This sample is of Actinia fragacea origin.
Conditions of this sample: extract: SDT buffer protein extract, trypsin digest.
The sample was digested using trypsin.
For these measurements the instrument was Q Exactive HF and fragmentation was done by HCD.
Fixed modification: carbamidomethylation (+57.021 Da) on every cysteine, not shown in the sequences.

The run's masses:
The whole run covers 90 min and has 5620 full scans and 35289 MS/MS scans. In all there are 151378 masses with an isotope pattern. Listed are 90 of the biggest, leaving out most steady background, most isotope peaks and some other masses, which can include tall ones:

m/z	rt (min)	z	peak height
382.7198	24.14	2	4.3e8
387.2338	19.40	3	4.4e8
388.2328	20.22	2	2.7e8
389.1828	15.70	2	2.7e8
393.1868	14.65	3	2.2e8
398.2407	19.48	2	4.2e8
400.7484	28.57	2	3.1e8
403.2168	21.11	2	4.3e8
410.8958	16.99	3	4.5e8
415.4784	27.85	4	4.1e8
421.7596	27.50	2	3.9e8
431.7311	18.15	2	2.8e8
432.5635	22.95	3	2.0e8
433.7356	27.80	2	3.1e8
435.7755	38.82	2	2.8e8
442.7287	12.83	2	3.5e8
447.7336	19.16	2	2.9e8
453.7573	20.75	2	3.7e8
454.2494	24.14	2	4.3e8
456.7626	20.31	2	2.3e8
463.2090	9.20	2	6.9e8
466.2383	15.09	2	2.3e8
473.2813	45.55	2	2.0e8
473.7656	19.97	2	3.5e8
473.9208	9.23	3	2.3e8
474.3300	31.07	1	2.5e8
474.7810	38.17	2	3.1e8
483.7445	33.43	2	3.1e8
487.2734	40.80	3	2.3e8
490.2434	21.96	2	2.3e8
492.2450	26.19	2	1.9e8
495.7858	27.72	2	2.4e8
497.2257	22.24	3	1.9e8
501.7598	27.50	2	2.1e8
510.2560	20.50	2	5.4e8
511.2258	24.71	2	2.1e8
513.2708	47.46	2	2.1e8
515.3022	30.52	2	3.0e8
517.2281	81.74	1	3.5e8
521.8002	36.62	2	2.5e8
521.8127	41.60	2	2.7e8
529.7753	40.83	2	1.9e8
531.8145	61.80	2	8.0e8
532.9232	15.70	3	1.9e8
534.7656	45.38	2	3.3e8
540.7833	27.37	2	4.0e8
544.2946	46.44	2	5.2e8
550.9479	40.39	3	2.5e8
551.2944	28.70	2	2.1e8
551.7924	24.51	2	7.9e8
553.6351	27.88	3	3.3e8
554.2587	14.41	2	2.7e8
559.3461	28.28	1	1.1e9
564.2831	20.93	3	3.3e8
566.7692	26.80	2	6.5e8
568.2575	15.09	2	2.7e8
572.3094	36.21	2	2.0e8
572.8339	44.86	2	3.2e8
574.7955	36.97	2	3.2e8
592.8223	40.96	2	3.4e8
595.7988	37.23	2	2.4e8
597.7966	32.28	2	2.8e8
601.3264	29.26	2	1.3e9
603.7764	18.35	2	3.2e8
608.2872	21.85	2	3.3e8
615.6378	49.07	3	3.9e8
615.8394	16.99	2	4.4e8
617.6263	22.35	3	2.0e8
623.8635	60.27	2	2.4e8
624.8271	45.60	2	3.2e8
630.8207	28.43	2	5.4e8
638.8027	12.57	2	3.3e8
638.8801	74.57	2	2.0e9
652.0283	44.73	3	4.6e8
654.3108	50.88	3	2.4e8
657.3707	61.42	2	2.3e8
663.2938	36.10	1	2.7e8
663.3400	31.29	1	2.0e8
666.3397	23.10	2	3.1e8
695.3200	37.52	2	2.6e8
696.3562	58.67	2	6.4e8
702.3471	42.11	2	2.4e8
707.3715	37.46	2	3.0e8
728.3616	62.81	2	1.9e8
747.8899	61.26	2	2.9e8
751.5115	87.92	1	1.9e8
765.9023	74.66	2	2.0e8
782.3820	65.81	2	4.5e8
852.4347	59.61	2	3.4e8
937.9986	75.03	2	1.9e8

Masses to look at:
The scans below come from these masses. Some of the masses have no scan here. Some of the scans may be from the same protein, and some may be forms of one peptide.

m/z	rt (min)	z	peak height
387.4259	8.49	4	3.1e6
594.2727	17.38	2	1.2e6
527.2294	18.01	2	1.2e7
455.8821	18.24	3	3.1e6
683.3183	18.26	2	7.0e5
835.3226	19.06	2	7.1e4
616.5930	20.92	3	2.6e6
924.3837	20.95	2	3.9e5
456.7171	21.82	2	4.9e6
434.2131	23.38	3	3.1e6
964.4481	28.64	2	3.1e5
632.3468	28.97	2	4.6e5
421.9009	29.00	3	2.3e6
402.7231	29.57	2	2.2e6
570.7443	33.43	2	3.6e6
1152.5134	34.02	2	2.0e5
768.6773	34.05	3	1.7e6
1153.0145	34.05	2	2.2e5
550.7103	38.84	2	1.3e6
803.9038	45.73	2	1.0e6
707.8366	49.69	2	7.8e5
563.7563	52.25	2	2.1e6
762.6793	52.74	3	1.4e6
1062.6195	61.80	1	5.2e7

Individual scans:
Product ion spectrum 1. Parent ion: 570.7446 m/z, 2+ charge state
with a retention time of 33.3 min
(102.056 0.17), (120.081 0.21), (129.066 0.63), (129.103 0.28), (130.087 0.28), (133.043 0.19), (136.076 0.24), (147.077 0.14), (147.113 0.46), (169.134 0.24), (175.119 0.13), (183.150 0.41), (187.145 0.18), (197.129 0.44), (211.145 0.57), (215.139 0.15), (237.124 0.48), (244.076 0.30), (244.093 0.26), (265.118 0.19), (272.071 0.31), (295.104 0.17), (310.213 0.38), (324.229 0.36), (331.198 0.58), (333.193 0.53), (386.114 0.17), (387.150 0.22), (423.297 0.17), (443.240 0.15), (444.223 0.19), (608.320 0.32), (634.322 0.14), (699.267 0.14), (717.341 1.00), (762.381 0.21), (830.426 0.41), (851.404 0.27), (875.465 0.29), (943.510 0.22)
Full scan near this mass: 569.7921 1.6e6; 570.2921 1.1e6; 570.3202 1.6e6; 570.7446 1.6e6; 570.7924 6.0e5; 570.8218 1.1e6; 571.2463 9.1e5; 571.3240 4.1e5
Peptide call: ECNEFQWK
ID confidence: strong
Source protein: Deleted in malignant brain tumors 1 protein-like (LOC116299620, A0A6P8IDD0, Actinia tenebrosa)
Matched peaks:
(102.056 0.17) a(1), (120.081 0.21) F immonium, (129.066 0.63) ?, (129.103 0.28) y(1)-H2O, (130.087 0.28) y(1)-NH3, (133.043 0.19) C(cam) immonium, (136.076 0.24) ?, (147.077 0.14) ?, (147.113 0.46) y(1), (169.134 0.24) ?, (175.119 0.13) ?, (183.150 0.41) ?, (187.145 0.18) ?, (197.129 0.44) ?, (211.145 0.57) ?, (215.139 0.15) ?, (237.124 0.48) ?, (244.076 0.30) ?, (244.093 0.26) ?, (265.118 0.19) ?, (272.071 0.31) b(2)-H2O, (295.104 0.17) ?, (310.213 0.38) ?, (324.229 0.36) ?, (331.198 0.58) ?, (333.193 0.53) y(2), (386.114 0.17) b(3)-H2O, (387.150 0.22) ?, (423.297 0.17) ?, (443.240 0.15) y(3)-H2O, (444.223 0.19) y(3)-NH3, (608.320 0.32) y(4), (634.322 0.14) ?, (699.267 0.14) ?, (717.341 1.00) ?, (762.381 0.21) ?, (830.426 0.41) ?, (851.404 0.27) y(6), (875.465 0.29) ?, (943.510 0.22) ?

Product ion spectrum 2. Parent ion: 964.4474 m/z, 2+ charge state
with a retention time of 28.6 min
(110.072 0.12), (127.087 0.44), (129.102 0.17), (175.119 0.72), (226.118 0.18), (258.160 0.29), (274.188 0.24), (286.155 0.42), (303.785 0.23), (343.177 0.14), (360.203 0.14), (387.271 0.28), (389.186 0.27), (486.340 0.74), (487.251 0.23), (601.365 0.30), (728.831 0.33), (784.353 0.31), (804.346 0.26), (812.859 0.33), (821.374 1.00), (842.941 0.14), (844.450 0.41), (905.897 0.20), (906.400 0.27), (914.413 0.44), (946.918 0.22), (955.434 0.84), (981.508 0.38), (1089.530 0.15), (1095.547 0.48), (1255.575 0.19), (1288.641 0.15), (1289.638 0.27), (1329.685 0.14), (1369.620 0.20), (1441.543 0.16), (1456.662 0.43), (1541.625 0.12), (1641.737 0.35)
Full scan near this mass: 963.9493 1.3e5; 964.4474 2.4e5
Peptide call: VWGQSNCNHNEDVIVR picked at isotope +1
ID confidence: very strong
Source protein: Deleted in malignant brain tumors 1 protein-like (LOC116299620, A0A6P8IDD0, Actinia tenebrosa)
Matched peaks:
(110.072 0.12) H immonium, (127.087 0.44) ?, (129.102 0.17) ?, (175.119 0.72) y(1), (226.118 0.18) ?, (258.160 0.29) a(2), (274.188 0.24) y(2), (286.155 0.42) b(2), (303.785 0.23) ?, (343.177 0.14) b(3), (360.203 0.14) ?, (387.271 0.28) y(3), (389.186 0.27) ?, (486.340 0.74) y(4), (487.251 0.23) ?, (601.365 0.30) y(5), (728.831 0.33) y(12)++, (784.353 0.31) y(13)-NH3++, (804.346 0.26) ?, (812.859 0.33) y(14)-NH3++, (821.374 1.00) y(14)++, (842.941 0.14) ?, (844.450 0.41) y(7), (905.897 0.20) y(15)-NH3++, (906.400 0.27) y(15)-NH3++ isotope, (914.413 0.44) y(15)++, (946.918 0.22) ?, (955.434 0.84) parent-NH3++, (981.508 0.38) y(8), (1089.530 0.15) ?, (1095.547 0.48) y(9), (1255.575 0.19) y(10), (1288.641 0.15) ?, (1289.638 0.27) ?, (1329.685 0.14) ?, (1369.620 0.20) y(11), (1441.543 0.16) b(12), (1456.662 0.43) y(12), (1541.625 0.12) ?, (1641.737 0.35) y(14)

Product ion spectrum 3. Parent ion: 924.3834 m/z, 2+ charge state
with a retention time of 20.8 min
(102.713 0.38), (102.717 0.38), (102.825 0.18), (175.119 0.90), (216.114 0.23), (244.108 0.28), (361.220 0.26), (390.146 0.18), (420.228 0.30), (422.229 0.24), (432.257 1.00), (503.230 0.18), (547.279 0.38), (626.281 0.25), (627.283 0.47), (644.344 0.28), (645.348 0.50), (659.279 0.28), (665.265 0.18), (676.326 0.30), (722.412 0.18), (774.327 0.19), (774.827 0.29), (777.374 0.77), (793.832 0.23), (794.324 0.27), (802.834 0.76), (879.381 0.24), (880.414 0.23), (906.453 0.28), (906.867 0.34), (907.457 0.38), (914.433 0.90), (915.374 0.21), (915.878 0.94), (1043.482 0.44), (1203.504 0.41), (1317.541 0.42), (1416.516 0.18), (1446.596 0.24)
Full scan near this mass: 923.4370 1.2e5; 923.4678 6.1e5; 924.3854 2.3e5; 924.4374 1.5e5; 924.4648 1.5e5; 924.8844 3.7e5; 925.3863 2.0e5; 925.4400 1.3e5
Peptide call: GWGTENCEHTEDASVR
ID confidence: very strong
Source protein: Deleted in malignant brain tumors 1 protein-like (LOC116299620, A0A6P8IDD0, Actinia tenebrosa)
Matched peaks:
(102.713 0.38) ?, (102.717 0.38) ?, (102.825 0.18) ?, (175.119 0.90) y(1), (216.114 0.23) a(2), (244.108 0.28) b(2), (361.220 0.26) y(3), (390.146 0.18) ?, (420.228 0.30) ?, (422.229 0.24) ?, (432.257 1.00) y(4), (503.230 0.18) ?, (547.279 0.38) y(5), (626.281 0.25) ?, (627.283 0.47) ?, (644.344 0.28) ?, (645.348 0.50) ?, (659.279 0.28) y(11)++, (665.265 0.18) ?, (676.326 0.30) y(6), (722.412 0.18) ?, (774.327 0.19) y(13)++, (774.827 0.29) y(13)++ isotope, (777.374 0.77) y(7), (793.832 0.23) y(14)-H2O++, (794.324 0.27) y(14)-NH3++, (802.834 0.76) y(14)++, (879.381 0.24) ?, (880.414 0.23) ?, (906.453 0.28) ?, (906.867 0.34) ?, (907.457 0.38) ?, (914.433 0.90) y(8), (915.374 0.21) parent-H2O++, (915.878 0.94) parent-NH3++, (1043.482 0.44) y(9), (1203.504 0.41) y(10), (1317.541 0.42) y(11), (1416.516 0.18) b(12), (1446.596 0.24) y(12)

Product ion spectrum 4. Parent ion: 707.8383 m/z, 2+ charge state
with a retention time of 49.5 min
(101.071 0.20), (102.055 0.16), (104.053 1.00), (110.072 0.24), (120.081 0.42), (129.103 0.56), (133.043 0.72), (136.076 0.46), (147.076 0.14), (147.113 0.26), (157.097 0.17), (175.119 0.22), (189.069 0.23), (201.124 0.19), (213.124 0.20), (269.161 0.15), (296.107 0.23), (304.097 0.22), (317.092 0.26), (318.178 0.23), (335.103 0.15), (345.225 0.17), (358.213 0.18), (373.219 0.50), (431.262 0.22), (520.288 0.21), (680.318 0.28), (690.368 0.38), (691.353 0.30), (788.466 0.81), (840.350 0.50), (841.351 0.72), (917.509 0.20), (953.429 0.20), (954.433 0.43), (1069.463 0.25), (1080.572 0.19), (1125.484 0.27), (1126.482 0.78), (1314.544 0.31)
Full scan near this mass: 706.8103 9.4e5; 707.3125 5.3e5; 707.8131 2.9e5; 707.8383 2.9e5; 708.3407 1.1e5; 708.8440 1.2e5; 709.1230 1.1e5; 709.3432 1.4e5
Peptide call: SSCYEPFLLNGK
ID confidence: very strong
Source protein: Deleted in malignant brain tumors 1 protein-like (LOC116299620, A0A6P8IDD0, Actinia tenebrosa)
Matched peaks:
(101.071 0.20) ?, (102.055 0.16) E immonium, (104.053 1.00) ?, (110.072 0.24) ?, (120.081 0.42) F immonium, (129.103 0.56) y(1)-H2O, (133.043 0.72) C(cam) immonium, (136.076 0.46) Y immonium, (147.076 0.14) a(2), (147.113 0.26) y(1), (157.097 0.17) ?, (175.119 0.22) ?, (189.069 0.23) ?, (201.124 0.19) ?, (213.124 0.20) ?, (269.161 0.15) ?, (296.107 0.23) ?, (304.097 0.22) ?, (317.092 0.26) b(3)-H2O, (318.178 0.23) y(3), (335.103 0.15) b(3), (345.225 0.17) ?, (358.213 0.18) internal PFL, (373.219 0.50) ?, (431.262 0.22) y(4), (520.288 0.21) ?, (680.318 0.28) ?, (690.368 0.38) ?, (691.353 0.30) ?, (788.466 0.81) y(7), (840.350 0.50) ?, (841.351 0.72) ?, (917.509 0.20) y(8), (953.429 0.20) ?, (954.433 0.43) ?, (1069.463 0.25) ?, (1080.572 0.19) y(9), (1125.484 0.27) ?, (1126.482 0.78) ?, (1314.544 0.31) ?

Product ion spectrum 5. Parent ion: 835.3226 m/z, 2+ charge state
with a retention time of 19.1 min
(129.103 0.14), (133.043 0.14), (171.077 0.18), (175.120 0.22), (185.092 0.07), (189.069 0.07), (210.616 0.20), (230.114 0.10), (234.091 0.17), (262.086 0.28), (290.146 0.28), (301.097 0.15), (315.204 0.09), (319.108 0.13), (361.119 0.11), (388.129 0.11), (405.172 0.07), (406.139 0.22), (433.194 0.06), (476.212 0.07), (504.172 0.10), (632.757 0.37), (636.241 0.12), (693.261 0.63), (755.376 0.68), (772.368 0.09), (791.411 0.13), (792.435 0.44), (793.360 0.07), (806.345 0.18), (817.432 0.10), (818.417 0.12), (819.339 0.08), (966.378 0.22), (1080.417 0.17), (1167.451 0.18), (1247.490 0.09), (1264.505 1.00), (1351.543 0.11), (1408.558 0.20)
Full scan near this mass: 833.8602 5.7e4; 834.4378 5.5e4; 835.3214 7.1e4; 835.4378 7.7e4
Peptide call: CTGSPSNCIGCADDR
ID confidence: very strong
Source protein: Deleted in malignant brain tumors 1 protein-like (LOC116299620, A0A6P8IDD0, Actinia tenebrosa)
Matched peaks:
(129.103 0.14) ?, (133.043 0.14) a(1), (171.077 0.18) ?, (175.120 0.22) y(1), (185.092 0.07) internal SP, (189.069 0.07) ?, (210.616 0.20) ?, (230.114 0.10) ?, (234.091 0.17) a(2), (262.086 0.28) b(2), (290.146 0.28) y(2), (301.097 0.15) b(3)-H2O, (315.204 0.09) ?, (319.108 0.13) b(3), (361.119 0.11) ?, (388.129 0.11) b(4)-H2O, (405.172 0.07) y(3), (406.139 0.22) b(4), (433.194 0.06) ?, (476.212 0.07) y(4), (504.172 0.10) ?, (632.757 0.37) y(11)++, (636.241 0.12) y(5), (693.261 0.63) y(6), (755.376 0.68) ?, (772.368 0.09) ?, (791.411 0.13) ?, (792.435 0.44) ?, (793.360 0.07) ?, (806.345 0.18) y(7), (817.432 0.10) ?, (818.417 0.12) ?, (819.339 0.08) ?, (966.378 0.22) y(8), (1080.417 0.17) y(9), (1167.451 0.18) y(10), (1247.490 0.09) y(11)-NH3, (1264.505 1.00) y(11), (1351.543 0.11) y(12), (1408.558 0.20) y(13)

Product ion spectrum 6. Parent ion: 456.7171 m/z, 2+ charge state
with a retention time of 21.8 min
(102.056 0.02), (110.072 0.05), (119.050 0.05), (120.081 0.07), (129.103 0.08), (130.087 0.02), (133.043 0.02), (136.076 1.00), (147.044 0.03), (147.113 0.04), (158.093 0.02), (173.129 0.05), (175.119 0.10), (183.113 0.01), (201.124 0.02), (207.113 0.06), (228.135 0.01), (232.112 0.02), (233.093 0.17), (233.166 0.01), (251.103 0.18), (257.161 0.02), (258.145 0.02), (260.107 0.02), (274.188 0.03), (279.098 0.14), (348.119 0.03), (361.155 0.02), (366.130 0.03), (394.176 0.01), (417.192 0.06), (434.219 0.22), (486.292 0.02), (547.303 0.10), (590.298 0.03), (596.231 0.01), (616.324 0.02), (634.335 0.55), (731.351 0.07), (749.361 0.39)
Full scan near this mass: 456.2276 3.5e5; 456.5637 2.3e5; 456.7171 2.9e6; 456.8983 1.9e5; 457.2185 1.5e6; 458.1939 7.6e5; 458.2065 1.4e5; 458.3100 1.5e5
Peptide call: YDSICVR
ID confidence: very strong
Source protein: Deleted in malignant brain tumors 1 protein-like (LOC116299620, A0A6P8IDD0, Actinia tenebrosa)
Matched peaks:
(102.056 0.02) ?, (110.072 0.05) ?, (119.050 0.05) ?, (120.081 0.07) ?, (129.103 0.08) ?, (130.087 0.02) ?, (133.043 0.02) C(cam) immonium, (136.076 1.00) Y immonium, (147.044 0.03) ?, (147.113 0.04) ?, (158.093 0.02) y(1)-NH3, (173.129 0.05) internal SI-CO, (175.119 0.10) y(1), (183.113 0.01) internal SI-H2O, (201.124 0.02) internal SI, (207.113 0.06) ?, (228.135 0.01) ?, (232.112 0.02) internal CV-CO, (233.093 0.17) ?, (233.166 0.01) ?, (251.103 0.18) a(2), (257.161 0.02) y(2)-NH3, (258.145 0.02) ?, (260.107 0.02) internal CV, (274.188 0.03) y(2), (279.098 0.14) b(2), (348.119 0.03) b(3)-H2O, (361.155 0.02) internal SIC, (366.130 0.03) b(3), (394.176 0.01) ?, (417.192 0.06) y(3)-NH3, (434.219 0.22) y(3), (486.292 0.02) ?, (547.303 0.10) y(4), (590.298 0.03) ?, (596.231 0.01) ?, (616.324 0.02) y(5)-H2O, (634.335 0.55) y(5), (731.351 0.07) y(6)-H2O, (749.361 0.39) y(6)

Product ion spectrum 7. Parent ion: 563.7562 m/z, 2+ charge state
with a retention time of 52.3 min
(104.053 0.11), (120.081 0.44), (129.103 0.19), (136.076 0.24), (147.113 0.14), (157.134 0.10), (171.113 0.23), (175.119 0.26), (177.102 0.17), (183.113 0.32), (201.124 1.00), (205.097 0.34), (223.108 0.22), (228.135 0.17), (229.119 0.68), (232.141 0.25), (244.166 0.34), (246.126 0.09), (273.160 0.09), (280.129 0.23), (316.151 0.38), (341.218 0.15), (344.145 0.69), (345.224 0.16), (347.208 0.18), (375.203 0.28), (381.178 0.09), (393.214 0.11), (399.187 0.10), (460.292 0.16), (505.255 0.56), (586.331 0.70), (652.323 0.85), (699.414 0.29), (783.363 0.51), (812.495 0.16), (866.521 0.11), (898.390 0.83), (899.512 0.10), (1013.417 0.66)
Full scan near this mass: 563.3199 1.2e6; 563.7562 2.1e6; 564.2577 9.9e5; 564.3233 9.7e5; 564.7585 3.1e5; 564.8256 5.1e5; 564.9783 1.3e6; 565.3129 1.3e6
Peptide call: LDDMFCIGR
ID confidence: very strong
Source protein: Deleted in malignant brain tumors 1 protein-like (LOC116299620, A0A6P8IDD0, Actinia tenebrosa)
Matched peaks:
(104.053 0.11) M immonium, (120.081 0.44) F immonium, (129.103 0.19) ?, (136.076 0.24) ?, (147.113 0.14) ?, (157.134 0.10) ?, (171.113 0.23) internal IG, (175.119 0.26) y(1), (177.102 0.17) ?, (183.113 0.32) ?, (201.124 1.00) a(2), (205.097 0.34) ?, (223.108 0.22) ?, (228.135 0.17) ?, (229.119 0.68) b(2), (232.141 0.25) y(2), (244.166 0.34) ?, (246.126 0.09) ?, (273.160 0.09) ?, (280.129 0.23) ?, (316.151 0.38) a(3), (341.218 0.15) ?, (344.145 0.69) b(3), (345.224 0.16) y(3), (347.208 0.18) ?, (375.203 0.28) ?, (381.178 0.09) ?, (393.214 0.11) ?, (399.187 0.10) ?, (460.292 0.16) ?, (505.255 0.56) y(4), (586.331 0.70) ?, (652.323 0.85) y(5), (699.414 0.29) ?, (783.363 0.51) y(6), (812.495 0.16) ?, (866.521 0.11) ?, (898.390 0.83) y(7), (899.512 0.10) ?, (1013.417 0.66) y(8)

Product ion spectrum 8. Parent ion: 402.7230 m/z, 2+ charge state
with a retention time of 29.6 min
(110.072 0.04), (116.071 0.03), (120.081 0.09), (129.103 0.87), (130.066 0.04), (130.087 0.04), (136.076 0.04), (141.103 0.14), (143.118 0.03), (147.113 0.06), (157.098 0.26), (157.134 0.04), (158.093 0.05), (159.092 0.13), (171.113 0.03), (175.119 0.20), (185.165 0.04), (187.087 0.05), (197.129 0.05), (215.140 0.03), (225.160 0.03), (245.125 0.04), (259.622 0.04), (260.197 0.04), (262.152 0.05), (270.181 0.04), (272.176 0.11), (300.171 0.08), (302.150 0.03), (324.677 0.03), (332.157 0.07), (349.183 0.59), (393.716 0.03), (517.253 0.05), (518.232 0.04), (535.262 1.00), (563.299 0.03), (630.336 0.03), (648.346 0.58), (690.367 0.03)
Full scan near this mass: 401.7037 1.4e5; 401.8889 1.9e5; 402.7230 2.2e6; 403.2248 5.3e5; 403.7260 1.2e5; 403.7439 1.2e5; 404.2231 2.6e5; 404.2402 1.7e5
Peptide call: GVLWSSR
ID confidence: very strong
Source protein: Deleted in malignant brain tumors 1 protein-like (LOC116299620, A0A6P8IDD0, Actinia tenebrosa)
Matched peaks:
(110.072 0.04) ?, (116.071 0.03) ?, (120.081 0.09) ?, (129.103 0.87) a(2), (130.066 0.04) ?, (130.087 0.04) ?, (136.076 0.04) ?, (141.103 0.14) ?, (143.118 0.03) ?, (147.113 0.06) ?, (157.098 0.26) b(2), (157.134 0.04) ?, (158.093 0.05) y(1)-NH3, (159.092 0.13) W immonium, (171.113 0.03) ?, (175.119 0.20) y(1), (185.165 0.04) ?, (187.087 0.05) ?, (197.129 0.05) ?, (215.140 0.03) ?, (225.160 0.03) ?, (245.125 0.04) y(2)-NH3, (259.622 0.04) y(4)-NH3++, (260.197 0.04) ?, (262.152 0.05) y(2), (270.181 0.04) b(3), (272.176 0.11) internal LW-CO, (300.171 0.08) internal LW, (302.150 0.03) ?, (324.677 0.03) y(5)++, (332.157 0.07) y(3)-NH3, (349.183 0.59) y(3), (393.716 0.03) parent-H2O++, (517.253 0.05) y(4)-H2O, (518.232 0.04) y(4)-NH3, (535.262 1.00) y(4), (563.299 0.03) ?, (630.336 0.03) ?, (648.346 0.58) y(5), (690.367 0.03) ?

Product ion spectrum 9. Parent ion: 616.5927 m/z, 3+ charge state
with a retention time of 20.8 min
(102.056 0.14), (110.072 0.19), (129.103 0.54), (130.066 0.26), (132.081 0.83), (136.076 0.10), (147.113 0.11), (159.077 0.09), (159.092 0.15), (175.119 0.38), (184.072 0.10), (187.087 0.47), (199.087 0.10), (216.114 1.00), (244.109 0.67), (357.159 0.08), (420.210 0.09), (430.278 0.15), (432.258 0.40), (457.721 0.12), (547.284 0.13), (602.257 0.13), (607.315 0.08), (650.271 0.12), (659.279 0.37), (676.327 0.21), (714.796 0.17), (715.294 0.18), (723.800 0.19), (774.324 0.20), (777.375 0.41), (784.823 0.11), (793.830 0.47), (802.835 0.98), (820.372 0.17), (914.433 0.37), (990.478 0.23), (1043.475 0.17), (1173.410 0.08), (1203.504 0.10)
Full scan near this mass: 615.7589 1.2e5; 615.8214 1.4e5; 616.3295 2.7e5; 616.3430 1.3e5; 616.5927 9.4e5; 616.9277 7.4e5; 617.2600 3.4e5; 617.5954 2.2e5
Same neutral mass as scan 3, in a different charge state and at about the same time. Recurring here: that scan's y(6), y(7), y(8), y(9), y(10), y(11)++, y(13)++ and y(14)++.
Peptide call: GWGTENCEHTEDASVR
ID confidence: very strong
Source protein: Deleted in malignant brain tumors 1 protein-like (LOC116299620, A0A6P8IDD0, Actinia tenebrosa)
Matched peaks:
(102.056 0.14) E immonium, (110.072 0.19) H immonium, (129.103 0.54) ?, (130.066 0.26) ?, (132.081 0.83) ?, (136.076 0.10) ?, (147.113 0.11) ?, (159.077 0.09) internal GT, (159.092 0.15) W immonium, (175.119 0.38) y(1), (184.072 0.10) ?, (187.087 0.47) ?, (199.087 0.10) ?, (216.114 1.00) a(2), (244.109 0.67) b(2), (357.159 0.08) ?, (420.210 0.09) ?, (430.278 0.15) ?, (432.258 0.40) y(4), (457.721 0.12) y(8)++, (547.284 0.13) y(5), (602.257 0.13) y(10)++, (607.315 0.08) ?, (650.271 0.12) y(11)-H2O++, (659.279 0.37) y(11)++, (676.327 0.21) y(6), (714.796 0.17) y(12)-H2O++, (715.294 0.18) y(12)-NH3++, (723.800 0.19) y(12)++, (774.324 0.20) y(13)++, (777.375 0.41) y(7), (784.823 0.11) ?, (793.830 0.47) y(14)-H2O++, (802.835 0.98) y(14)++, (820.372 0.17) ?, (914.433 0.37) y(8), (990.478 0.23) ?, (1043.475 0.17) y(9), (1173.410 0.08) ?, (1203.504 0.10) y(10)

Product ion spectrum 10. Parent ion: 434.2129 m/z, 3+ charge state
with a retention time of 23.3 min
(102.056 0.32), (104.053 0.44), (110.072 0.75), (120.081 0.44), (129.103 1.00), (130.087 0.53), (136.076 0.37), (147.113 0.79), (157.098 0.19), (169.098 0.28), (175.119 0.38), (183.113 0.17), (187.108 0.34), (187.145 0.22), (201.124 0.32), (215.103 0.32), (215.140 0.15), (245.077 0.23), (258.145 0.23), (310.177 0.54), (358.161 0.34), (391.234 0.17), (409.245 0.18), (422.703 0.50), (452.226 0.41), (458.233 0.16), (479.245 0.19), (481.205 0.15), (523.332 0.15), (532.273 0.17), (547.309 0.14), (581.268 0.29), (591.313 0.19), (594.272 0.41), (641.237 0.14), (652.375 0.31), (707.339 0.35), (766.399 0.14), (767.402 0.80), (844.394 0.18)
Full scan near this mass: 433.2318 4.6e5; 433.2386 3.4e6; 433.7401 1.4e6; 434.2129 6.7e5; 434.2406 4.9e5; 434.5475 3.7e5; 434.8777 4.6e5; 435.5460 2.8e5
Peptide call: LDDLHCIGTEK
ID confidence: very strong
Source protein: Deleted in malignant brain tumors 1 protein-like (LOC116299620, A0A6P8IDD0, Actinia tenebrosa)
Matched peaks:
(102.056 0.32) E immonium, (104.053 0.44) ?, (110.072 0.75) H immonium, (120.081 0.44) ?, (129.103 1.00) y(1)-H2O, (130.087 0.53) y(1)-NH3, (136.076 0.37) ?, (147.113 0.79) y(1), (157.098 0.19) ?, (169.098 0.28) ?, (175.119 0.38) ?, (183.113 0.17) ?, (187.108 0.34) ?, (187.145 0.22) ?, (201.124 0.32) a(2), (215.103 0.32) ?, (215.140 0.15) ?, (245.077 0.23) ?, (258.145 0.23) y(2)-H2O, (310.177 0.54) ?, (358.161 0.34) ?, (391.234 0.17) ?, (409.245 0.18) ?, (422.703 0.50) y(7)++, (452.226 0.41) ?, (458.233 0.16) ?, (479.245 0.19) y(8)++, (481.205 0.15) internal DDLH, (523.332 0.15) ?, (532.273 0.17) ?, (547.309 0.14) y(5), (581.268 0.29) ?, (591.313 0.19) ?, (594.272 0.41) y(10)++, (641.237 0.14) ?, (652.375 0.31) ?, (707.339 0.35) y(6), (766.399 0.14) ?, (767.402 0.80) ?, (844.394 0.18) y(7)

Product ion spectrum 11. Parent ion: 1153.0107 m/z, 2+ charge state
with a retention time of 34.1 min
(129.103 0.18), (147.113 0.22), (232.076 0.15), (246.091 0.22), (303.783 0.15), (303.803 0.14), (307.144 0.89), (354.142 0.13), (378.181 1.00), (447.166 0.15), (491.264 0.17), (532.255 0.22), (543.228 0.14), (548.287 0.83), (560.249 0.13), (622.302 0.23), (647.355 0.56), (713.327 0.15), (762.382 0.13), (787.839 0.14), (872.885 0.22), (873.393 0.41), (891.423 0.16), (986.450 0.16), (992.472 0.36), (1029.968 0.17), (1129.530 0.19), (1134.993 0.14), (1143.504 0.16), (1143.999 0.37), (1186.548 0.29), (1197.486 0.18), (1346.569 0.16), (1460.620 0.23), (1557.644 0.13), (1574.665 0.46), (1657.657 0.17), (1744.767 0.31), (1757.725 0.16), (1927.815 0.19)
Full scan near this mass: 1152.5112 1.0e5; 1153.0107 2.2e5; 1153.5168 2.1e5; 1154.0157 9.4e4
Peptide call: MNSGGIGINNCGHTEDVGIACK picked at isotope +1
ID confidence: very strong
Source protein: Deleted in malignant brain tumors 1 protein-like (LOC116299620, A0A6P8IDD0, Actinia tenebrosa)
Matched peaks:
(129.103 0.18) y(1)-H2O, (147.113 0.22) y(1), (232.076 0.15) internal AC, (246.091 0.22) b(2), (303.783 0.15) ?, (303.803 0.14) ?, (307.144 0.89) y(2), (354.142 0.13) ?, (378.181 1.00) y(3), (447.166 0.15) b(5), (491.264 0.17) y(4), (532.255 0.22) a(6), (543.228 0.14) b(6)-NH3, (548.287 0.83) y(5), (560.249 0.13) b(6), (622.302 0.23) ?, (647.355 0.56) y(6), (713.327 0.15) b(8)-NH3, (762.382 0.13) y(7), (787.839 0.14) y(14)++, (872.885 0.22) y(16)++, (873.393 0.41) y(16)++ isotope, (891.423 0.16) y(8), (986.450 0.16) y(19)++, (992.472 0.36) y(9), (1029.968 0.17) y(20)++, (1129.530 0.19) y(10), (1134.993 0.14) ?, (1143.504 0.16) parent-H2O++, (1143.999 0.37) parent-NH3++, (1186.548 0.29) y(11), (1197.486 0.18) ?, (1346.569 0.16) y(12), (1460.620 0.23) y(13), (1557.644 0.13) y(14)-NH3, (1574.665 0.46) y(14), (1657.657 0.17) b(16), (1744.767 0.31) y(16), (1757.725 0.16) ?, (1927.815 0.19) ?

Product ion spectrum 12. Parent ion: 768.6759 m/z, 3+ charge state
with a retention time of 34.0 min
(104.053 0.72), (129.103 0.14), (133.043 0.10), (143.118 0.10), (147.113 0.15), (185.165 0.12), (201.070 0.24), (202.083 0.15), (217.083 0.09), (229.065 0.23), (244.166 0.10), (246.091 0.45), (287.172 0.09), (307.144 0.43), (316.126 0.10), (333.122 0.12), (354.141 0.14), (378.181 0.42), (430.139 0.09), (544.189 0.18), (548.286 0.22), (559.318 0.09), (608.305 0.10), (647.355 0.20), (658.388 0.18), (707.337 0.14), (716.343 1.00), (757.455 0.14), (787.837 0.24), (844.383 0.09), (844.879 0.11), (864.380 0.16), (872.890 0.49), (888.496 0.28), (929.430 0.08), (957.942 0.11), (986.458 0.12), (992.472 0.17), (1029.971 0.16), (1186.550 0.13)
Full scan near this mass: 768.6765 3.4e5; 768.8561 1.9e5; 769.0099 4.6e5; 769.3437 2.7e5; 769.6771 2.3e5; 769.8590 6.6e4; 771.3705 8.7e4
Peptide call: MNSGGIGINNCGHTEDVGIACK
ID confidence: very strong
Source protein: Deleted in malignant brain tumors 1 protein-like (LOC116299620, A0A6P8IDD0, Actinia tenebrosa)
Matched peaks:
(104.053 0.72) M immonium, (129.103 0.14) y(1)-H2O, (133.043 0.10) C(cam) immonium, (143.118 0.10) ?, (147.113 0.15) y(1), (185.165 0.12) ?, (201.070 0.24) ?, (202.083 0.15) internal NS, (217.083 0.09) ?, (229.065 0.23) b(2)-NH3, (244.166 0.10) ?, (246.091 0.45) b(2), (287.172 0.09) ?, (307.144 0.43) y(2), (316.126 0.10) internal NSGG, (333.122 0.12) b(3), (354.141 0.14) ?, (378.181 0.42) y(3), (430.139 0.09) b(5)-NH3, (544.189 0.18) ?, (548.286 0.22) y(5), (559.318 0.09) ?, (608.305 0.10) ?, (647.355 0.20) y(6), (658.388 0.18) ?, (707.337 0.14) ?, (716.343 1.00) ?, (757.455 0.14) ?, (787.837 0.24) y(14)++, (844.383 0.09) ?, (844.879 0.11) ?, (864.380 0.16) y(16)-NH3++, (872.890 0.49) y(16)++, (888.496 0.28) ?, (929.430 0.08) y(17)++, (957.942 0.11) y(18)++, (986.458 0.12) y(19)++, (992.472 0.17) y(9), (1029.971 0.16) y(20)++, (1186.550 0.13) y(11)

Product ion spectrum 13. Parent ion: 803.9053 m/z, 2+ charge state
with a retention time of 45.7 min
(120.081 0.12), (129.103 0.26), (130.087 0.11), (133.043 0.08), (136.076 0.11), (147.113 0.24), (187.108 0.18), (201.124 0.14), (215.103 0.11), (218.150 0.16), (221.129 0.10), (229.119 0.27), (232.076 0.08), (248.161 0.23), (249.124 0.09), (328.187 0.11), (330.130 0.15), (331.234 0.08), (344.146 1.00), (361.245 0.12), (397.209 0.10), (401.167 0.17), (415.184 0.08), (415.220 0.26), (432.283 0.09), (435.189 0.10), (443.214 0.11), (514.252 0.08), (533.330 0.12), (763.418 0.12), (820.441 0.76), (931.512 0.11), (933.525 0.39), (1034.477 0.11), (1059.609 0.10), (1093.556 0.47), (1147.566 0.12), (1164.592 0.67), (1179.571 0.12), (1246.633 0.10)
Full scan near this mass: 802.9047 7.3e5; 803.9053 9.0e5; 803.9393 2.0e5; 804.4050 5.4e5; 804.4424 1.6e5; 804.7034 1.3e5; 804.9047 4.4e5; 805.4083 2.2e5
Peptide call: LDDVACLGTETTLAK
ID confidence: very strong
Source protein: Deleted in malignant brain tumors 1 protein-like (LOC116299620, A0A6P8IDD0, Actinia tenebrosa)
Matched peaks:
(120.081 0.12) ?, (129.103 0.26) y(1)-H2O, (130.087 0.11) y(1)-NH3, (133.043 0.08) C(cam) immonium, (136.076 0.11) ?, (147.113 0.24) y(1), (187.108 0.18) internal DV-CO, (201.124 0.14) a(2), (215.103 0.11) internal DV, (218.150 0.16) y(2), (221.129 0.10) ?, (229.119 0.27) b(2), (232.076 0.08) internal AC, (248.161 0.23) ?, (249.124 0.09) ?, (328.187 0.11) ?, (330.130 0.15) internal DDV, (331.234 0.08) y(3), (344.146 1.00) b(3), (361.245 0.12) ?, (397.209 0.10) ?, (401.167 0.17) internal DDVA, (415.184 0.08) ?, (415.220 0.26) a(4), (432.283 0.09) y(4), (435.189 0.10) ?, (443.214 0.11) b(4), (514.252 0.08) b(5), (533.330 0.12) y(5), (763.418 0.12) y(7), (820.441 0.76) y(8), (931.512 0.11) ?, (933.525 0.39) y(9), (1034.477 0.11) ?, (1059.609 0.10) ?, (1093.556 0.47) y(10), (1147.566 0.12) y(11)-NH3, (1164.592 0.67) y(11), (1179.571 0.12) ?, (1246.633 0.10) y(12)-NH3

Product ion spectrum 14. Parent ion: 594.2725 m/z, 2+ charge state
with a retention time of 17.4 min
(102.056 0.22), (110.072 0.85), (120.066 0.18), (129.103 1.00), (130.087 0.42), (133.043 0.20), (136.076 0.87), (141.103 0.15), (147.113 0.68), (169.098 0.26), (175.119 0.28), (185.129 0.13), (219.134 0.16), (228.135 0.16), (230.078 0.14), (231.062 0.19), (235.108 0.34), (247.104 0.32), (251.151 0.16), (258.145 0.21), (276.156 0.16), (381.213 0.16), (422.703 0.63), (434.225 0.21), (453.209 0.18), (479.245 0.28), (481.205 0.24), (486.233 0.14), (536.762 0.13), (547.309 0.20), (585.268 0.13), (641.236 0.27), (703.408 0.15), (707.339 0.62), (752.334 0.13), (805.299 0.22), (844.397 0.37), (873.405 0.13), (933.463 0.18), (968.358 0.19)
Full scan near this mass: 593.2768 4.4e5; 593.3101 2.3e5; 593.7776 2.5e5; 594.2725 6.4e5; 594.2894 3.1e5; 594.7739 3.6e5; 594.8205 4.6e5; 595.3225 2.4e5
Relative to scan 10, the neutral mass is about 113.09 Da lighter. The peaks in common include that scan's y(1), y(5), y(6), y(7), y(7)++ and y(8)++.
Peptide call: DDLHCIGTEK
ID confidence: very strong
Source protein: Deleted in malignant brain tumors 1 protein-like (LOC116299620, A0A6P8IDD0, Actinia tenebrosa)
Matched peaks:
(102.056 0.22) E immonium, (110.072 0.85) H immonium, (120.066 0.18) ?, (129.103 1.00) y(1)-H2O, (130.087 0.42) y(1)-NH3, (133.043 0.20) C(cam) immonium, (136.076 0.87) ?, (141.103 0.15) ?, (147.113 0.68) y(1), (169.098 0.26) ?, (175.119 0.28) ?, (185.129 0.13) ?, (219.134 0.16) ?, (228.135 0.16) ?, (230.078 0.14) ?, (231.062 0.19) b(2), (235.108 0.34) ?, (247.104 0.32) ?, (251.151 0.16) internal LH, (258.145 0.21) y(2)-H2O, (276.156 0.16) y(2), (381.213 0.16) ?, (422.703 0.63) y(7)++, (434.225 0.21) y(4), (453.209 0.18) a(4), (479.245 0.28) y(8)++, (481.205 0.24) b(4), (486.233 0.14) ?, (536.762 0.13) y(9)++, (547.309 0.20) y(5), (585.268 0.13) parent-H2O++, (641.236 0.27) b(5), (703.408 0.15) ?, (707.339 0.62) y(6), (752.334 0.13) ?, (805.299 0.22) ?, (844.397 0.37) y(7), (873.405 0.13) ?, (933.463 0.18) ?, (968.358 0.19) ?

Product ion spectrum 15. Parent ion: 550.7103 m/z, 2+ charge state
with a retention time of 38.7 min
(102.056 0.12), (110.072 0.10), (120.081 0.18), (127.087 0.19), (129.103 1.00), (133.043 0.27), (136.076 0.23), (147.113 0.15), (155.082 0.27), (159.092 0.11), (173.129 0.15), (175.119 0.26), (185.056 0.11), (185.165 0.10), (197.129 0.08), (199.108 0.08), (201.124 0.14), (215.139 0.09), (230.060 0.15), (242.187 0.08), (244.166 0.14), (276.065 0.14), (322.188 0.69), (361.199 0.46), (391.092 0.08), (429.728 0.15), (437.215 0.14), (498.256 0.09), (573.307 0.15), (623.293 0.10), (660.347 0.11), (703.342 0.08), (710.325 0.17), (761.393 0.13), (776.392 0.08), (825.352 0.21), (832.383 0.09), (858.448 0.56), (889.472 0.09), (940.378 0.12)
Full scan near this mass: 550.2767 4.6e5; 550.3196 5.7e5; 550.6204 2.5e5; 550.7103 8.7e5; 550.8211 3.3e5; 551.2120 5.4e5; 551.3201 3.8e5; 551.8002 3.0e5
Peptide call: CDDSWDFR
ID confidence: very strong
Source protein: Deleted in malignant brain tumors 1 protein-like (LOC116299620, A0A6P8IDD0, Actinia tenebrosa)
Matched peaks:
(102.056 0.12) ?, (110.072 0.10) ?, (120.081 0.18) F immonium, (127.087 0.19) ?, (129.103 1.00) ?, (133.043 0.27) a(1), (136.076 0.23) ?, (147.113 0.15) ?, (155.082 0.27) ?, (159.092 0.11) W immonium, (173.129 0.15) ?, (175.119 0.26) y(1), (185.056 0.11) ?, (185.165 0.10) ?, (197.129 0.08) ?, (199.108 0.08) ?, (201.124 0.14) ?, (215.139 0.09) ?, (230.060 0.15) ?, (242.187 0.08) ?, (244.166 0.14) ?, (276.065 0.14) b(2), (322.188 0.69) y(2), (361.199 0.46) ?, (391.092 0.08) b(3), (429.728 0.15) ?, (437.215 0.14) y(3), (498.256 0.09) ?, (573.307 0.15) ?, (623.293 0.10) y(4), (660.347 0.11) ?, (703.342 0.08) ?, (710.325 0.17) y(5), (761.393 0.13) ?, (776.392 0.08) ?, (825.352 0.21) y(6), (832.383 0.09) ?, (858.448 0.56) ?, (889.472 0.09) ?, (940.378 0.12) y(7)

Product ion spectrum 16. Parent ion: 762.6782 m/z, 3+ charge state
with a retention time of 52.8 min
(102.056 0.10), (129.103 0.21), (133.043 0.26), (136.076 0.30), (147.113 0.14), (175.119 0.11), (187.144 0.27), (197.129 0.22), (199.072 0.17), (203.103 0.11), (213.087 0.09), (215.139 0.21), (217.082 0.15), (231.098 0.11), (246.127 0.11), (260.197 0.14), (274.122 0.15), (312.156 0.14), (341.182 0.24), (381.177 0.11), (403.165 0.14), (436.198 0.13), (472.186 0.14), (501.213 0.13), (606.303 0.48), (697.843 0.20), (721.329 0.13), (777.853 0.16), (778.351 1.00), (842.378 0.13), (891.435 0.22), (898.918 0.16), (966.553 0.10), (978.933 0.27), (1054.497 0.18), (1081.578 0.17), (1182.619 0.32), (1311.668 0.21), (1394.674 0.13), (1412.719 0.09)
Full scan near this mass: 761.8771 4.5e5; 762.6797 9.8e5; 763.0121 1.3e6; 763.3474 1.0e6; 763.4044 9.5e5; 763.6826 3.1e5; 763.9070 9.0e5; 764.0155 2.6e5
Peptide call: ESICLECPDKYIGDGITCR
ID confidence: very strong
Source protein: Deleted in malignant brain tumors 1 protein-like (LOC116299620, A0A6P8IDD0, Actinia tenebrosa)
Matched peaks:
(102.056 0.10) a(1), (129.103 0.21) ?, (133.043 0.26) C(cam) immonium, (136.076 0.30) Y immonium, (147.113 0.14) ?, (175.119 0.11) y(1), (187.144 0.27) internal IT-CO, (197.129 0.22) internal IT-H2O, (199.072 0.17) b(2)-H2O, (203.103 0.11) ?, (213.087 0.09) internal PD, (215.139 0.21) internal IT, (217.082 0.15) b(2), (231.098 0.11) ?, (246.127 0.11) internal IC-CO, (260.197 0.14) ?, (274.122 0.15) internal IC, (312.156 0.14) b(3)-H2O, (341.182 0.24) internal PDK, (381.177 0.11) ?, (403.165 0.14) internal CLE, (436.198 0.13) y(3), (472.186 0.14) b(4)-H2O, (501.213 0.13) internal CPDK, (606.303 0.48) y(5), (697.843 0.20) y(12)++, (721.329 0.13) y(6), (777.853 0.16) y(13)++, (778.351 1.00) y(7), (842.378 0.13) y(14)++, (891.435 0.22) y(8), (898.918 0.16) y(15)++, (966.553 0.10) ?, (978.933 0.27) y(16)++, (1054.497 0.18) y(9), (1081.578 0.17) ?, (1182.619 0.32) ?, (1311.668 0.21) ?, (1394.674 0.13) y(12), (1412.719 0.09) ?

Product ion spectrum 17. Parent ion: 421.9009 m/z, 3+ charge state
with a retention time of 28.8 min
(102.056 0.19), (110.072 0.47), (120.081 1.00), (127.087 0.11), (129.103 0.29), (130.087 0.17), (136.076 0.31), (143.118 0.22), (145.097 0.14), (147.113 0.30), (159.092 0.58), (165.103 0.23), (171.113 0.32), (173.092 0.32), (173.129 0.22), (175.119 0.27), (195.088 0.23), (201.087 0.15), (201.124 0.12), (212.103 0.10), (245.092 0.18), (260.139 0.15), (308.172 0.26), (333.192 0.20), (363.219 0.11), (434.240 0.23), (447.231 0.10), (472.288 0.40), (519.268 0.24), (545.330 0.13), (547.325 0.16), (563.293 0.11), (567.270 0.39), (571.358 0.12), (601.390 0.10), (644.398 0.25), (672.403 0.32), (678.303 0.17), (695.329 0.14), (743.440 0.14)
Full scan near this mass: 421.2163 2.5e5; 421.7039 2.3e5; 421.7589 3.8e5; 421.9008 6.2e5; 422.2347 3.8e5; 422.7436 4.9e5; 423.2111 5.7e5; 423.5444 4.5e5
Peptide call: LGHPNPTITWK
ID confidence: very strong
Source protein: Deleted in malignant brain tumors 1 protein-like (LOC116299620, A0A6P8IDD0, Actinia tenebrosa)
Matched peaks:
(102.056 0.19) ?, (110.072 0.47) H immonium, (120.081 1.00) ?, (127.087 0.11) ?, (129.103 0.29) y(1)-H2O, (130.087 0.17) y(1)-NH3, (136.076 0.31) ?, (143.118 0.22) a(2), (145.097 0.14) ?, (147.113 0.30) y(1), (159.092 0.58) W immonium, (165.103 0.23) ?, (171.113 0.32) b(2), (173.092 0.32) ?, (173.129 0.22) ?, (175.119 0.27) ?, (195.088 0.23) ?, (201.087 0.15) ?, (201.124 0.12) ?, (212.103 0.10) ?, (245.092 0.18) ?, (260.139 0.15) b(5)++, (308.172 0.26) b(3), (333.192 0.20) y(2), (363.219 0.11) ?, (434.240 0.23) y(3), (447.231 0.10) ?, (472.288 0.40) ?, (519.268 0.24) b(5), (545.330 0.13) ?, (547.325 0.16) y(4), (563.293 0.11) ?, (567.270 0.39) ?, (571.358 0.12) ?, (601.390 0.10) ?, (644.398 0.25) ?, (672.403 0.32) ?, (678.303 0.17) ?, (695.329 0.14) ?, (743.440 0.14) ?

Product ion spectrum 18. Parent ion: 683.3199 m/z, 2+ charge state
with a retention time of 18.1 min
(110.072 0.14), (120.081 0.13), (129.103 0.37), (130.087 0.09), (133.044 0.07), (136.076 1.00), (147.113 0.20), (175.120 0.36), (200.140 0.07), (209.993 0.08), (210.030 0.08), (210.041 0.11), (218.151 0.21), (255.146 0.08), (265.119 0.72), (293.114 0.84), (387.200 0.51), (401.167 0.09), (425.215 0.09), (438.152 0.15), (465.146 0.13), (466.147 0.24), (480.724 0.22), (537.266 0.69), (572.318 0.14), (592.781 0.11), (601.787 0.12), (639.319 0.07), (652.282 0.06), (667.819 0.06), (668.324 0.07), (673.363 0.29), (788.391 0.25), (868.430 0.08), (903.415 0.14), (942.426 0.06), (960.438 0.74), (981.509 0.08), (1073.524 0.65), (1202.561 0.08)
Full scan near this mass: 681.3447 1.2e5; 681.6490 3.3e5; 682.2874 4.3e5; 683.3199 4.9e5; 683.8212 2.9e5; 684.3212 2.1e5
Peptide call: YELGDDTGKPDR
ID confidence: very strong
Source protein: Deleted in malignant brain tumors 1 protein-like (LOC116299620, A0A6P8IDD0, Actinia tenebrosa)
Matched peaks:
(110.072 0.14) ?, (120.081 0.13) ?, (129.103 0.37) ?, (130.087 0.09) ?, (133.044 0.07) ?, (136.076 1.00) Y immonium, (147.113 0.20) ?, (175.120 0.36) y(1), (200.140 0.07) ?, (209.993 0.08) ?, (210.030 0.08) ?, (210.041 0.11) ?, (218.151 0.21) ?, (255.146 0.08) ?, (265.119 0.72) a(2), (293.114 0.84) b(2), (387.200 0.51) y(3), (401.167 0.09) internal LGDD, (425.215 0.09) ?, (438.152 0.15) ?, (465.146 0.13) ?, (466.147 0.24) ?, (480.724 0.22) y(9)++, (537.266 0.69) y(10)++, (572.318 0.14) y(5), (592.781 0.11) y(11)-H2O++, (601.787 0.12) y(11)++, (639.319 0.07) ?, (652.282 0.06) ?, (667.819 0.06) ?, (668.324 0.07) ?, (673.363 0.29) y(6), (788.391 0.25) y(7), (868.430 0.08) ?, (903.415 0.14) y(8), (942.426 0.06) y(9)-H2O, (960.438 0.74) y(9), (981.509 0.08) ?, (1073.524 0.65) y(10), (1202.561 0.08) y(11)

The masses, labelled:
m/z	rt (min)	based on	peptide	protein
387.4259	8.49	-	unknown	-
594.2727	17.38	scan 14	DDLHCIGTEK	Deleted in malignant brain tumors 1 protein-like (A0A6P8IDD0)
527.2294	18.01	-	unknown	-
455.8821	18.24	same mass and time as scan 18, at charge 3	YELGDDTGKPDR	Deleted in malignant brain tumors 1 protein-like (A0A6P8IDD0)
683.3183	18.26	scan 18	YELGDDTGKPDR	Deleted in malignant brain tumors 1 protein-like (A0A6P8IDD0)
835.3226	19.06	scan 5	CTGSPSNCIGCADDR	Deleted in malignant brain tumors 1 protein-like (A0A6P8IDD0)
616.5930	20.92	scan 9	GWGTENCEHTEDASVR	Deleted in malignant brain tumors 1 protein-like (A0A6P8IDD0)
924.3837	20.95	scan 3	GWGTENCEHTEDASVR	Deleted in malignant brain tumors 1 protein-like (A0A6P8IDD0)
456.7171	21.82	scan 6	YDSICVR	Deleted in malignant brain tumors 1 protein-like (A0A6P8IDD0)
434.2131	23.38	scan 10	LDDLHCIGTEK	Deleted in malignant brain tumors 1 protein-like (A0A6P8IDD0)
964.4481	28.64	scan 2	VWGQSNCNHNEDVIVR picked at isotope +1	Deleted in malignant brain tumors 1 protein-like (A0A6P8IDD0)
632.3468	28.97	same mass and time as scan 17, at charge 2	LGHPNPTITWK	Deleted in malignant brain tumors 1 protein-like (A0A6P8IDD0)
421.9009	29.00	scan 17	LGHPNPTITWK	Deleted in malignant brain tumors 1 protein-like (A0A6P8IDD0)
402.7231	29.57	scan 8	GVLWSSR	Deleted in malignant brain tumors 1 protein-like (A0A6P8IDD0)
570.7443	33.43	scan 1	ECNEFQWK	Deleted in malignant brain tumors 1 protein-like (A0A6P8IDD0)
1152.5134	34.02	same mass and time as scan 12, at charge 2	MNSGGIGINNCGHTEDVGIACK	Deleted in malignant brain tumors 1 protein-like (A0A6P8IDD0)
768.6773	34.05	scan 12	MNSGGIGINNCGHTEDVGIACK	Deleted in malignant brain tumors 1 protein-like (A0A6P8IDD0)
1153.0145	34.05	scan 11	MNSGGIGINNCGHTEDVGIACK picked at isotope +1	Deleted in malignant brain tumors 1 protein-like (A0A6P8IDD0)
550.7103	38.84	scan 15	CDDSWDFR	Deleted in malignant brain tumors 1 protein-like (A0A6P8IDD0)
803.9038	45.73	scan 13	LDDVACLGTETTLAK	Deleted in malignant brain tumors 1 protein-like (A0A6P8IDD0)
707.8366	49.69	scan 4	SSCYEPFLLNGK	Deleted in malignant brain tumors 1 protein-like (A0A6P8IDD0)
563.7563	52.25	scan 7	LDDMFCIGR	Deleted in malignant brain tumors 1 protein-like (A0A6P8IDD0)
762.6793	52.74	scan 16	ESICLECPDKYIGDGITCR	Deleted in malignant brain tumors 1 protein-like (A0A6P8IDD0)
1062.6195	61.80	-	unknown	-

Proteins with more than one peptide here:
- Scans 1, 2, 3, 4, 5, 6, 7, 8, 9, 10, 11, 12, 13, 14, 15, 16, 17 and 18: 16 peptides of Deleted in malignant brain tumors 1 protein-like (LOC116299620, A0A6P8IDD0, Actinia tenebrosa). These scans cover residues 101-112, 117-124, 317-331, 380-387, 438-444, 717-725, 736-751, 802-808, 934-948, 953-968, 1159-1169, 1176-1197, 1471-1489, 1797-1807 and 1918-1929 of its 1963 residues.